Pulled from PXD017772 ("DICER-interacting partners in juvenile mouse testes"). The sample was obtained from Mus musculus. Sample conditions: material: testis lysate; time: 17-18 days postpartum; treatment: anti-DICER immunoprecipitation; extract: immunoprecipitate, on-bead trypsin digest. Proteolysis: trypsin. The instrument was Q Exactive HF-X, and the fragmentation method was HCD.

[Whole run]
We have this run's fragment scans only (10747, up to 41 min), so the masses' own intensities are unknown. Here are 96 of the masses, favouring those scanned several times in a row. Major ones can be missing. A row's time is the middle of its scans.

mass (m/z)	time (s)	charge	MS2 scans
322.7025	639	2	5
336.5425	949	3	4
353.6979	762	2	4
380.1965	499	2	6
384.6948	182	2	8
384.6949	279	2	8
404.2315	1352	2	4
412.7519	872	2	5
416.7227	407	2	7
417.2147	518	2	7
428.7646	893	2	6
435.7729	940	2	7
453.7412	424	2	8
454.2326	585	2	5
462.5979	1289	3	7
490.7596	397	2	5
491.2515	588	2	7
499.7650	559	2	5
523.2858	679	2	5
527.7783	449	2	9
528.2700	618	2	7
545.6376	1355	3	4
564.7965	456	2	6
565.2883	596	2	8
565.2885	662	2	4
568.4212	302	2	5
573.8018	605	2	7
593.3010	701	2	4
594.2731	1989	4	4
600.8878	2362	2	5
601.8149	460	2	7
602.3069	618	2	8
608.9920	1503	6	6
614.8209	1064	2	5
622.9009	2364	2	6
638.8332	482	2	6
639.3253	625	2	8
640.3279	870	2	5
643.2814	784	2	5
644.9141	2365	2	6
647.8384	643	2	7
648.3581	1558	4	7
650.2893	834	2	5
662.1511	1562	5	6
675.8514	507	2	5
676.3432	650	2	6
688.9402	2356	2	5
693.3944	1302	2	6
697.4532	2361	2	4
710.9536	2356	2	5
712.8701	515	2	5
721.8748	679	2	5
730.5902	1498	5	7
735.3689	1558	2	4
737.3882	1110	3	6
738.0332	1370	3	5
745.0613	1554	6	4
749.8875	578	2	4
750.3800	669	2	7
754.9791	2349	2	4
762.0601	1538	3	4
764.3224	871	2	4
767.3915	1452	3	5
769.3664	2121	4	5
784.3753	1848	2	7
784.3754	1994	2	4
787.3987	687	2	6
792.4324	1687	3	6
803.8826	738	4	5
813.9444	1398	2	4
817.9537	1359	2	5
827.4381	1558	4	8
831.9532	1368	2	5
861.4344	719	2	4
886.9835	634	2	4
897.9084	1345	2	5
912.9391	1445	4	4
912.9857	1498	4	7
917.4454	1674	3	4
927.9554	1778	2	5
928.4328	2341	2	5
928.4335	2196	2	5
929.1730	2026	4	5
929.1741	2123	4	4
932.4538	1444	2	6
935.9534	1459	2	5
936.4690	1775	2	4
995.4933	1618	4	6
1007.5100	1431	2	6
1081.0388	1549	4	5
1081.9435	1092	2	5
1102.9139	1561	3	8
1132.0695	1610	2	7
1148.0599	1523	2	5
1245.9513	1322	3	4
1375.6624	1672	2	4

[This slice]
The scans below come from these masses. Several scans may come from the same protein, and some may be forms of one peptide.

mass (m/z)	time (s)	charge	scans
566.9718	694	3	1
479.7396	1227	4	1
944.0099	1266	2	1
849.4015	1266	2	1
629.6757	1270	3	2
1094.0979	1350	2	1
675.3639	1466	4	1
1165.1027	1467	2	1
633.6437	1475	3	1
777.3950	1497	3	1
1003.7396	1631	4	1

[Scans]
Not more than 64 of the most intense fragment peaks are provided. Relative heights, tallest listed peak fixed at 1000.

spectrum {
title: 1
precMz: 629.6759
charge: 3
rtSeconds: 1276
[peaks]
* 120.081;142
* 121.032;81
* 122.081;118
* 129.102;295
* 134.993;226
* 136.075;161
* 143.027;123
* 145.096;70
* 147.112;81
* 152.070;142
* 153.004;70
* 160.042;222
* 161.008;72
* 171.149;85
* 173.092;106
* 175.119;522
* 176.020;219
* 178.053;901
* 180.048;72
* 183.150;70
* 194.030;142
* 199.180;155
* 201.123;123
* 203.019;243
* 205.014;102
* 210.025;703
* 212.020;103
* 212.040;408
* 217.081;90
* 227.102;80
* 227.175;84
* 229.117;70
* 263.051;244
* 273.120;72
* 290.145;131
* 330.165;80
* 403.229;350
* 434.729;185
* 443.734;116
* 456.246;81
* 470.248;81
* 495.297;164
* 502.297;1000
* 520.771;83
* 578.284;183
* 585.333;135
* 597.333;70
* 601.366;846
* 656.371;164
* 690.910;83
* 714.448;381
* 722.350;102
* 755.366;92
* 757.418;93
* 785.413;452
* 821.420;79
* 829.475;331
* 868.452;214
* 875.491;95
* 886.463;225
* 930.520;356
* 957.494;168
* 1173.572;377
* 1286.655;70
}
Sequence: ILRSDAETATDLVVLDR
Reliability: 99%
Protein: Endoribonuclease Dicer (Dicer1, Q8R418)
What each peak is:
int TA-CO 145.096
int TA 173.092
y1 175.119
a2 199.180
int DL-CO 201.123
int TD 217.081
b2 227.175
int DL 229.117
y2-NH3 273.120
y2 290.145
int TDL 330.165
y3 403.229
b8-H2O^2+ 434.729
b8^2+ 443.734
b9-H2O^2+ 470.248
y4 502.297
b10-H2O^2+ 520.771
b11-H2O^2+ 578.284
b5 585.333
y5 601.366
b6 656.371
y6 714.448
a7 757.418
b7 785.413
y7 829.475
b8-H2O 868.452
b8 886.463
y8 930.520
b9 957.494
b11 1173.572
b12 1286.655

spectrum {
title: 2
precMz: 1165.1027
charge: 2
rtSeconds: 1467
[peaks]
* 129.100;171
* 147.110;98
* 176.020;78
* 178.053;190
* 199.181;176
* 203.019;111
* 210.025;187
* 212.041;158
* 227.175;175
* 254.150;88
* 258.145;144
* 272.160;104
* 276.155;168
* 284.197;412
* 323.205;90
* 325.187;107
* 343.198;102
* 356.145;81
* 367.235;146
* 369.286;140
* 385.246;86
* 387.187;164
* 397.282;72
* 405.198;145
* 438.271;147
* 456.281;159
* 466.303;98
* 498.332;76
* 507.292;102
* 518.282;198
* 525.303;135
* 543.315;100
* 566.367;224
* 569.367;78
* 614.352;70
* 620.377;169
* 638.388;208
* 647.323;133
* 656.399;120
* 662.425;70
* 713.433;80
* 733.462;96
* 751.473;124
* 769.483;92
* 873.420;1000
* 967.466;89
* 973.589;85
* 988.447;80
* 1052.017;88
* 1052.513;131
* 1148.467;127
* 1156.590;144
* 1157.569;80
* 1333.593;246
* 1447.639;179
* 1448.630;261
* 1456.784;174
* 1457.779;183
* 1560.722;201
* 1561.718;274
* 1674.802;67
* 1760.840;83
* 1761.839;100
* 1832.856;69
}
Sequence: ILGLTASILNGKC[+57.0215]DPEELEEK
Reliability: 99%
Protein: Endoribonuclease Dicer (Dicer1, Q8R418)
What each peak is:
y1 147.110
a2 199.181
b2 227.175
int GLT-H2O 254.150
y2-H2O 258.145
int GLT 272.160
y2 276.155
b3 284.197
int GLTA 343.198
int PEE 356.145
a4 369.286
int LGLT 385.246
y3-H2O 387.187
b4 397.282
y3 405.198
b5 498.332
y4 518.282
b6 569.367
b7-H2O 638.388
y5 647.323
b7 656.399
b8-H2O 751.473
b8 769.483
y7 873.420
y8 988.447
y19^2+ 1052.017
y19^2+ isotope 1052.513
precursor-NH3^2+ 1156.590
y11 1333.593
y12 1447.639
y12 isotope 1448.630
b14 1456.784
b14 isotope 1457.779
y13 1560.722
y13 isotope 1561.718
y15 1760.840
y15 isotope 1761.839

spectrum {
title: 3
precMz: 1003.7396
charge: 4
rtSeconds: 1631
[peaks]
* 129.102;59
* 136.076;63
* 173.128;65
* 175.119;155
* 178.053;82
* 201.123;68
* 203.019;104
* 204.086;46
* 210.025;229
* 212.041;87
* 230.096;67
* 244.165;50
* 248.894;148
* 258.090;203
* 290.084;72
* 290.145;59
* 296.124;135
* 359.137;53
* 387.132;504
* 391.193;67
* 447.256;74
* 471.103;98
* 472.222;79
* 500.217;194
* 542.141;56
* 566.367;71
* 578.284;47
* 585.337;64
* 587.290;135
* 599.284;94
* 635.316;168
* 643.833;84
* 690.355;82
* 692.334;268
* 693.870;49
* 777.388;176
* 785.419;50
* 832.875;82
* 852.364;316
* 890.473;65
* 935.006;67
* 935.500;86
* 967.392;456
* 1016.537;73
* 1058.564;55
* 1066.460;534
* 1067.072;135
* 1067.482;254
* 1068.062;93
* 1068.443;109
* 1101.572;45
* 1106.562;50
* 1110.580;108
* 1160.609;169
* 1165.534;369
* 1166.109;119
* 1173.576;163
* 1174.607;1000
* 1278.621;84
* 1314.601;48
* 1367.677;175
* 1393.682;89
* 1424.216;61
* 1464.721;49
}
Relative to scan 1, the neutral mass is about 2124.92 Da heavier. Recurring here: that scan's b5, b7, b11, y1 and y2.
Sequence: ILRSDAETATDLVVLDRYTSQPC[+57.0215]EIVVDC[+57.0215]GPFTDR
Reliability: 99%
Protein: Endoribonuclease Dicer (Dicer1, Q8R418)
What each peak is:
imm. Y 136.076
y1 175.119
int PC[+57.0215]-CO 230.096
int PC[+57.0215] 258.090
y2 290.145
int PC[+57.0215]E 387.132
y3 391.193
int PC[+57.0215]EI 500.217
b11-H2O^2+ 578.284
b5 585.337
b11^2+ 587.290
int PC[+57.0215]EIV 599.284
y5 635.316
b12^2+ 643.833
y6 692.334
b7 785.419
y14^2+ 832.875
y7 852.364
b17^2+ 935.006
b17^2+ isotope 935.500
y8 967.392
b18^2+ 1016.537
b10 1058.564
y9 1066.460
b19^2+ 1067.072
b20-H2O^2+ 1101.572
b20^2+ 1110.580
y10 1165.534
b21-NH3^2+ 1166.109
b11 1173.576
b21^2+ 1174.607
y11 1278.621
b24^2+ 1367.677
b25^2+ 1424.216
b26-H2O^2+ 1464.721

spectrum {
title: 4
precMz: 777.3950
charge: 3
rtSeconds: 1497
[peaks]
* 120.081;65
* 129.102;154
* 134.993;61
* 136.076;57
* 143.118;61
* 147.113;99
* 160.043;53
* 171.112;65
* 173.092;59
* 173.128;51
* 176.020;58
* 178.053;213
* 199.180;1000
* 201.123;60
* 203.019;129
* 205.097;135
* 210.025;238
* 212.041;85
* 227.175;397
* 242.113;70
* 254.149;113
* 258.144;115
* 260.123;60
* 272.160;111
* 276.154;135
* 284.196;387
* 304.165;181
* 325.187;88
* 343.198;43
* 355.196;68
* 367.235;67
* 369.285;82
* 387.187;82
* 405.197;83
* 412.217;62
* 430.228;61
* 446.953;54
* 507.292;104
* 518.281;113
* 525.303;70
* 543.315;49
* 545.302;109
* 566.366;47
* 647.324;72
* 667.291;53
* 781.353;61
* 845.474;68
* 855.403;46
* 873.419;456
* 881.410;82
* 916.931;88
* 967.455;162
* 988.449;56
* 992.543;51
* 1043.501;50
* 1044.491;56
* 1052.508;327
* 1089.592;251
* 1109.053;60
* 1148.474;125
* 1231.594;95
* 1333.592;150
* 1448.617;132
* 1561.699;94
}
Against scan 2, the neutral mass is about 0.97 Da heavier. Recurring here: scan 2's y1, y2, y3, y4, y5, y7, y8 and y11. Moved by the same mass, divided by the ion's charge: that scan's y12 to 1448.617, y13 to 1561.699, y19^2+ to 1052.508.
Sequence: ILGLTASILN[+0.9840]GKC[+57.0215]DPEELEEK
Reliability: 99%
Protein: Endoribonuclease Dicer (Dicer1, Q8R418)
What each peak is:
y1-H2O 129.102
int LG-CO 143.118
y1 147.113
int LG 171.112
int TA 173.092
int SI-CO 173.128
a2 199.180
int SI 201.123
b2 227.175
int TAS-H2O 242.113
int GLT-H2O 254.149
y2-H2O 258.144
int TAS 260.123
int GLT 272.160
y2 276.154
b3 284.196
int GLTA 343.198
y3-H2O 387.187
y3 405.197
y4 518.281
y5 647.324
y13^2+ 781.353
y7-H2O 855.403
y7 873.419
y15^2+ 881.410
y16^2+ 916.931
y17^2+ 967.455
y8 988.449
y19-H2O^2+ 1043.501
y19^2+ 1052.508
y20^2+ 1109.053
y9 1148.474
y11 1333.592
y12 1448.617
y13 1561.699

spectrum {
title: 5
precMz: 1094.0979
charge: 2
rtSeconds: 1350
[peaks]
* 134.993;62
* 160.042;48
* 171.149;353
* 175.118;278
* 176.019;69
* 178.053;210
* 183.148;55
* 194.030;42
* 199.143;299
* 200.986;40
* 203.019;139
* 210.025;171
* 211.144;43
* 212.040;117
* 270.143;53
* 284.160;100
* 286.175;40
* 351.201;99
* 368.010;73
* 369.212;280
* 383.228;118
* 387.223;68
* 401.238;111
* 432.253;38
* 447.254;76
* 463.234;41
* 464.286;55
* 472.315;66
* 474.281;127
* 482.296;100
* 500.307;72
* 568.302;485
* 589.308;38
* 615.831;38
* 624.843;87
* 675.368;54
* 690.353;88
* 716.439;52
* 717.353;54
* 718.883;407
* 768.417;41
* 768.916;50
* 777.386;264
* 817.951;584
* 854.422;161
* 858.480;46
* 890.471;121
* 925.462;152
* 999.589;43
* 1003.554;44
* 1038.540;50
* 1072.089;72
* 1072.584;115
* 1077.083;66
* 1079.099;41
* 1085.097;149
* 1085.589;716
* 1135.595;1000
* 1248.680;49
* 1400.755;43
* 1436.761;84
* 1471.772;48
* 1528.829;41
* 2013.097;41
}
Sequence: RTVFLVNSANQVAQQVSAVR
Reliability: 90%
Protein: Endoribonuclease Dicer (Dicer1, Q8R418)
What each peak is:
y1 175.118
y4 432.253
b11^2+ 615.831
b6 716.439
y8 858.480
precursor-H2O^2+ 1085.097
y10 1085.589
b13 1400.755
y14 1471.772
b14 1528.829
b19 2013.097

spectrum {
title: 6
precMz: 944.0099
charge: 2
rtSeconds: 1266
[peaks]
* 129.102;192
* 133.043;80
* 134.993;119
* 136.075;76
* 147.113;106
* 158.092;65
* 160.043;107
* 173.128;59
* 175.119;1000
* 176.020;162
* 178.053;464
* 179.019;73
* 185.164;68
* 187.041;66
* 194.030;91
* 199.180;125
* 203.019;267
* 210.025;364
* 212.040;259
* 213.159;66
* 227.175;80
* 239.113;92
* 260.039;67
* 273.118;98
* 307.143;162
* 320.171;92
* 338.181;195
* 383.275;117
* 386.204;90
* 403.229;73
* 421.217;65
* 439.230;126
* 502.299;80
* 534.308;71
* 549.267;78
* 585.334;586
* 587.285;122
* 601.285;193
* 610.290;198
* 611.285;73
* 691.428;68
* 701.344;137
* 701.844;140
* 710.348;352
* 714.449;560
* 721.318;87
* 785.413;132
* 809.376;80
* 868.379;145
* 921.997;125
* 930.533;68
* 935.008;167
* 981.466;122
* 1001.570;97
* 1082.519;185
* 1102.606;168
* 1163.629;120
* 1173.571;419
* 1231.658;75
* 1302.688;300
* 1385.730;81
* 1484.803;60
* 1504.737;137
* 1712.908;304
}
Same neutral mass as scan 1, in a different charge state and at about the same time. Shared peaks include scan 1's b2, b5, b7, b11, y1, y3, y4 and y6.
Sequence: ILRSDAETATDLVVLDR
Reliability: 99%
Protein: Endoribonuclease Dicer (Dicer1, Q8R418)
What each peak is:
y1-NH3 158.092
y1 175.119
int LV-CO 185.164
a2 199.180
int LV 213.159
b2 227.175
y2-NH3 273.118
b3 383.275
y3-NH3 386.204
y3 403.229
y4 502.299
b5 585.334
b11^2+ 587.285
y6 714.449
b7 785.413
precursor-H2O^2+ 935.008
y10 1102.606
b11 1173.571
y11 1231.658
y12 1302.688
b13 1385.730
b14 1484.803
y14 1504.737
b16 1712.908

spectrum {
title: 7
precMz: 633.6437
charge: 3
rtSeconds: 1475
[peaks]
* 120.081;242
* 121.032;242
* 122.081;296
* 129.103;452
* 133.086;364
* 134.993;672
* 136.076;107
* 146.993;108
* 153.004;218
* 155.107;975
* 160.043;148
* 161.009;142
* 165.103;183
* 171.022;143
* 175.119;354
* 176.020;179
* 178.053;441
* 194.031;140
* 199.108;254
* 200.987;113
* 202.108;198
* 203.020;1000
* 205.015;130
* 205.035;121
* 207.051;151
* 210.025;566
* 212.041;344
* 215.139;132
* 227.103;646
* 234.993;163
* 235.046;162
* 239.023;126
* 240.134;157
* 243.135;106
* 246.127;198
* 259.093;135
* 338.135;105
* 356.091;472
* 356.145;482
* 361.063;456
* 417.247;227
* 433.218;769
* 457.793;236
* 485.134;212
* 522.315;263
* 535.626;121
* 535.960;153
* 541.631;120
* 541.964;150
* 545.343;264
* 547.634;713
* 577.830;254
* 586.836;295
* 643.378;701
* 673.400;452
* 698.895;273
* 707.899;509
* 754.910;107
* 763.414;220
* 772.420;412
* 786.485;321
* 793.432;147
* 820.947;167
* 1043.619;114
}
Sequence: C[+39.9949]DPEELEEKIQKLER
Reliability: 75%
Protein: Endoribonuclease Dicer (Dicer1, Q8R418), if the peptide is right
What each peak is:
y1 175.119
int PEE-H2O 338.135
b3 356.091
int PEE 356.145
y3 417.247
y7^2+ 457.793
b4 485.134
y8^2+ 522.315
y4 545.343
y13^3+ 547.634
y9-H2O^2+ 577.830
y9^2+ 586.836
y10^2+ 643.378
y5 673.400
y11-H2O^2+ 698.895
y11^2+ 707.899
y12-H2O^2+ 763.414
y12^2+ 772.420
y6 786.485
y13^2+ 820.947
y8 1043.619

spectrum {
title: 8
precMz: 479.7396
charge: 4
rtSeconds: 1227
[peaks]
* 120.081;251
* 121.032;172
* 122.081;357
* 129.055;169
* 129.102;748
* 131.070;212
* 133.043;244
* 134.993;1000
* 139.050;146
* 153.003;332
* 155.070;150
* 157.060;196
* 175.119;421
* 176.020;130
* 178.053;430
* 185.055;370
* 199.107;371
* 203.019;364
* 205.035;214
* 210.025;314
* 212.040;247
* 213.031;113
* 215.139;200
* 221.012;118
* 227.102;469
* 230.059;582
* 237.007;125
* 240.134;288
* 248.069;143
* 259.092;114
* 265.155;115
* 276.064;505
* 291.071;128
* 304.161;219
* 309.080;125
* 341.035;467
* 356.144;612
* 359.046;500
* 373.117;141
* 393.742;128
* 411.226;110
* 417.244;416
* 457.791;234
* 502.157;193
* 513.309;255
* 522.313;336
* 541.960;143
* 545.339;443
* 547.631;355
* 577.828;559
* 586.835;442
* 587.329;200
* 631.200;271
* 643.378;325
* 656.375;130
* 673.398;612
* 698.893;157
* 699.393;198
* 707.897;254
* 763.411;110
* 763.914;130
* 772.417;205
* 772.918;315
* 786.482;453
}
Sequence: C[+57.0215]DPEELEEKIQKLER
Reliability: 99%
Protein: Endoribonuclease Dicer (Dicer1, Q8R418)
What each peak is:
a1 133.043
y1 175.119
int PE-CO 199.107
int PE 227.102
a2 248.069
int EE 259.092
b2 276.064
y2 304.161
int PEE 356.144
b3 373.117
y6^2+ 393.742
y3 417.244
y7^2+ 457.791
b4 502.157
y8-H2O^2+ 513.309
y8^2+ 522.313
y4 545.339
y13^3+ 547.631
y9-H2O^2+ 577.828
y9^2+ 586.835
b5 631.200
y10^2+ 643.378
y5-NH3 656.375
y5 673.398
y11-H2O^2+ 698.893
y11-H2O^2+ isotope 699.393
y11^2+ 707.897
y12-H2O^2+ 763.411
y12-H2O^2+ isotope 763.914
y12^2+ 772.417
y12^2+ isotope 772.918
y6 786.482

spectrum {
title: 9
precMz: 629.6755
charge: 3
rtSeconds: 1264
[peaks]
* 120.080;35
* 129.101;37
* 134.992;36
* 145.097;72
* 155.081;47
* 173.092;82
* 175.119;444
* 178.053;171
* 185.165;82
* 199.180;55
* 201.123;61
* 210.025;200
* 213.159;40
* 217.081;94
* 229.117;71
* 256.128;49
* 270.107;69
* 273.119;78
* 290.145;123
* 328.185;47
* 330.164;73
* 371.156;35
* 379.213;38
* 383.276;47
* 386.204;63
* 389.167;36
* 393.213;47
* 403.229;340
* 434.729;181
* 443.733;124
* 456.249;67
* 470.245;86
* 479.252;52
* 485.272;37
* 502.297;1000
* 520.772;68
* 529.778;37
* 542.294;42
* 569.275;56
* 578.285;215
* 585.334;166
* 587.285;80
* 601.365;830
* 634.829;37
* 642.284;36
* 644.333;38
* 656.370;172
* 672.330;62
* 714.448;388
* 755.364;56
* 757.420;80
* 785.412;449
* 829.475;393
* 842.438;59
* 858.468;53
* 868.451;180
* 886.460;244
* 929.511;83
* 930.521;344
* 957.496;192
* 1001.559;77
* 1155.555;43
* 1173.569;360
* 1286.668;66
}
Same neutral mass as scan 6, in a different charge state and at about the same time. Recurring here: that scan's b5, b7, b11, b11^2+, y1, y3, y4 and y6.
Sequence: ILRSDAETATDLVVLDR
Reliability: 99%
Protein: Endoribonuclease Dicer (Dicer1, Q8R418)
What each peak is:
int TA-CO 145.097
int TA-H2O 155.081
int TA 173.092
y1 175.119
int LV-CO 185.165
a2 199.180
int DL-CO 201.123
int LV 213.159
int TD 217.081
int DL 229.117
y2-NH3 273.119
y2 290.145
int DLV 328.185
int TDL 330.164
b3 383.276
y3-NH3 386.204
int TATD 389.167
b7^2+ 393.213
y3 403.229
b8-H2O^2+ 434.729
b8^2+ 443.733
b9-H2O^2+ 470.245
b9^2+ 479.252
y4-NH3 485.272
y4 502.297
b10-H2O^2+ 520.772
b10^2+ 529.778
b11-H2O^2+ 578.285
b5 585.334
b11^2+ 587.285
y5 601.365
b12-H2O^2+ 634.829
b6 656.370
y6 714.448
a7 757.420
b7 785.412
y7 829.475
a8 858.468
b8-H2O 868.451
b8 886.460
y8 930.521
b9 957.496
y9 1001.559
b11-H2O 1155.555
b11 1173.569

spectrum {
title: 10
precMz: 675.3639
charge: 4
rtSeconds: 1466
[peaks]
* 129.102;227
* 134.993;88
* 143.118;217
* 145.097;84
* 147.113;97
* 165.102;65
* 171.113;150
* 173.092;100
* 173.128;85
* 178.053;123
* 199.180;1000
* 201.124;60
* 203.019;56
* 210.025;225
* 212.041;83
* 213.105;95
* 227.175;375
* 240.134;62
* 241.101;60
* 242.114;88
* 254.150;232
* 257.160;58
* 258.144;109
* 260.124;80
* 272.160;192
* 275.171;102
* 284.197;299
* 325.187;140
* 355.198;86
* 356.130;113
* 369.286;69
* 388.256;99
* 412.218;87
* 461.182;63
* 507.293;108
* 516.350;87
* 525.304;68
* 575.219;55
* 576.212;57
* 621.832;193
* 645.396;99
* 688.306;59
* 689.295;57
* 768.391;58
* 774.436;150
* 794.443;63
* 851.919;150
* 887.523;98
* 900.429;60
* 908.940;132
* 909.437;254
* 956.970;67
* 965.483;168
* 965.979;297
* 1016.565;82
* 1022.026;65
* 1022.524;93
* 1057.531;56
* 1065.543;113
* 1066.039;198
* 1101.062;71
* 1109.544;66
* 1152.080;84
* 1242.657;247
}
Against scan 2, this peptide measures about 369.24 Da heavier. Recurring here: that scan's b2, b3 and y1. Moved by the same mass: scan 2's y2 to 645.396 (y5 here), y3 to 774.436 (y6 here), y4 to 887.523 (y7 here), y5 to 1016.565 (y8 here), y7 to 1242.657 (y10 here).
Sequence: ILGLTASILNGKC[+57.0215]DPEELEEKIQK
Reliability: 99%
Protein: Endoribonuclease Dicer (Dicer1, Q8R418)
What each peak is:
y1-H2O 129.102
int LG-CO 143.118
int TA-CO 145.097
y1 147.113
int LG 171.113
int TA 173.092
int SI-CO 173.128
a2 199.180
int SI 201.124
b2 227.175
int TAS-H2O 242.114
int GLT-H2O 254.150
y2-H2O 257.160
y2-NH3 258.144
int TAS 260.124
int GLT 272.160
y2 275.171
b3 284.197
y3 388.256
int GKC[+57.0215]D 461.182
y4 516.350
y10^2+ 621.832
y5 645.396
y6 774.436
y14^2+ 851.919
y7 887.523
y15-NH3^2+ 900.429
y15^2+ 908.940
y15^2+ isotope 909.437
y16-NH3^2+ 956.970
y16^2+ 965.483
y16^2+ isotope 965.979
y8 1016.565
y17^2+ 1022.026
y17^2+ isotope 1022.524
y18^2+ 1065.543
y18^2+ isotope 1066.039
y19^2+ 1101.062
y10 1242.657

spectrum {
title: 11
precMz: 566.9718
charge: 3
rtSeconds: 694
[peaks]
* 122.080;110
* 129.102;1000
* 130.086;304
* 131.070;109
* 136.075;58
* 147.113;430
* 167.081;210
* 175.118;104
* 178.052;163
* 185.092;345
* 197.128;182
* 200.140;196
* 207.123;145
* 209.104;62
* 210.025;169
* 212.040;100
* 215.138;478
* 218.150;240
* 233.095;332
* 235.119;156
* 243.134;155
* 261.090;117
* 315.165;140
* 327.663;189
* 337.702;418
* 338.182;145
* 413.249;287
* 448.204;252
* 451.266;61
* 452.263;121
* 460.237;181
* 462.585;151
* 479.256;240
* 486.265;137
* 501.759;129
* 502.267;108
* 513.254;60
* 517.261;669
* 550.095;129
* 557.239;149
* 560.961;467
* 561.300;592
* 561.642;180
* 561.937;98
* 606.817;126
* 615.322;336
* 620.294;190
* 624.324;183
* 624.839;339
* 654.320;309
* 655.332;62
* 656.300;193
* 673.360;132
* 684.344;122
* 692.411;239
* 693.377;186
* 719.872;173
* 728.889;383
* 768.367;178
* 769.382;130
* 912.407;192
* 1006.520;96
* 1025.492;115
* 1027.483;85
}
Sequence: ELAHQIRGDLNPHAK
Reliability: 90%
Protein: Endoribonuclease Dicer (Dicer1, Q8R418)
What each peak is:
y1-H2O 129.102
y1-NH3 130.086
y1 147.113
y2-H2O 200.140
a2 215.138
y2 218.150
b2 243.134
y3-NH3 338.182
y4 452.263
y12^3+ 462.585
y13^3+ 486.265
b9-H2O^2+ 501.759
precursor-H2O^3+ 560.961
precursor-NH3^3+ 561.300
b11-H2O^2+ 615.322
b11^2+ 624.324
y11^2+ 624.839
y12^2+ 693.377
y13^2+ 728.889
Looks chimeric with: EMAKDVIEEHGPSEK/3 at m/z 566.94, with b2 261.090, y4 460.237, y5 517.261, y6 654.320, y8 912.407, y9 1025.492

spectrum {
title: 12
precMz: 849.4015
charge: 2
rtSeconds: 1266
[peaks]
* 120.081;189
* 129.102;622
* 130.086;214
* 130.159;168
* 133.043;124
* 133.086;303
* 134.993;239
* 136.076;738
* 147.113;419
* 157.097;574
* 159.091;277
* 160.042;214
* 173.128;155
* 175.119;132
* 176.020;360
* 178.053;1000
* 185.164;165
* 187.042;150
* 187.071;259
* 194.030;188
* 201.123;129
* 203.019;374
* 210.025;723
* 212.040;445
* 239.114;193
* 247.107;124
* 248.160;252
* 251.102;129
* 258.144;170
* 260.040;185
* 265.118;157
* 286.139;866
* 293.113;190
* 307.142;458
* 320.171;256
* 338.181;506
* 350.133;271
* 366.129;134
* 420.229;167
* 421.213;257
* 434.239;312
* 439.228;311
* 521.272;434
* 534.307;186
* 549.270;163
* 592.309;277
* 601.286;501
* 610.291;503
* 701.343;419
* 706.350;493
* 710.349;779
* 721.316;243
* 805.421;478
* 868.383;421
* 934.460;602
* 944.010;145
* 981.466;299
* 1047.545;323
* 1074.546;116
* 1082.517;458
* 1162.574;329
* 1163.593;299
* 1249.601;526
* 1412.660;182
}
Sequence: VGEYSDLEVNASWTK
Reliability: 99%
Protein: Endoribonuclease Dicer (Dicer1, Q8R418)
What each peak is:
a2 129.102
y1-NH3 130.086
imm. Y 136.076
y1 147.113
b2 157.097
imm. W 159.091
y2 248.160
a3 258.144
b3 286.139
int GEY 350.133
int YSD 366.129
y3 434.239
y4 521.272
y5 592.309
y6 706.350
y7 805.421
y8 934.460
y9 1047.545
y10 1162.574
y11 1249.601
y12 1412.660

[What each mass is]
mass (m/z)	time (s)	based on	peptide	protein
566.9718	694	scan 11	ELAHQIRGDLNPHAK	Dicer1
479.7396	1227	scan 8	C[+57.0215]DPEELEEKIQKLER	Dicer1
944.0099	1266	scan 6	ILRSDAETATDLVVLDR	Dicer1
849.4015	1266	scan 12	VGEYSDLEVNASWTK	Dicer1
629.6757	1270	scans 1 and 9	ILRSDAETATDLVVLDR	Dicer1
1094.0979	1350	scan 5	RTVFLVNSANQVAQQVSAVR	Dicer1
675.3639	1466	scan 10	ILGLTASILNGKC[+57.0215]DPEELEEKIQK	Dicer1
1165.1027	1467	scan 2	ILGLTASILNGKC[+57.0215]DPEELEEK	Dicer1
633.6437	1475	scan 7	C[+39.9949]DPEELEEKIQKLER (uncertain)	Dicer1, if the peptide is right
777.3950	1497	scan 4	ILGLTASILN[+0.9840]GKC[+57.0215]DPEELEEK	Dicer1
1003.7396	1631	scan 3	ILRSDAETATDLVVLDRYTSQPC[+57.0215]EIVVDC[+57.0215]GPFTDR	Dicer1

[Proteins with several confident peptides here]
- Scans 1, 2, 3, 4, 5, 6, 8, 9, 10, 11 and 12: 8 peptides of Endoribonuclease Dicer (Dicer1, Q8R418). These scans cover residues 80-114, 121-135 and 202-263 of its 1916 residues. Scan 7 may belong here too.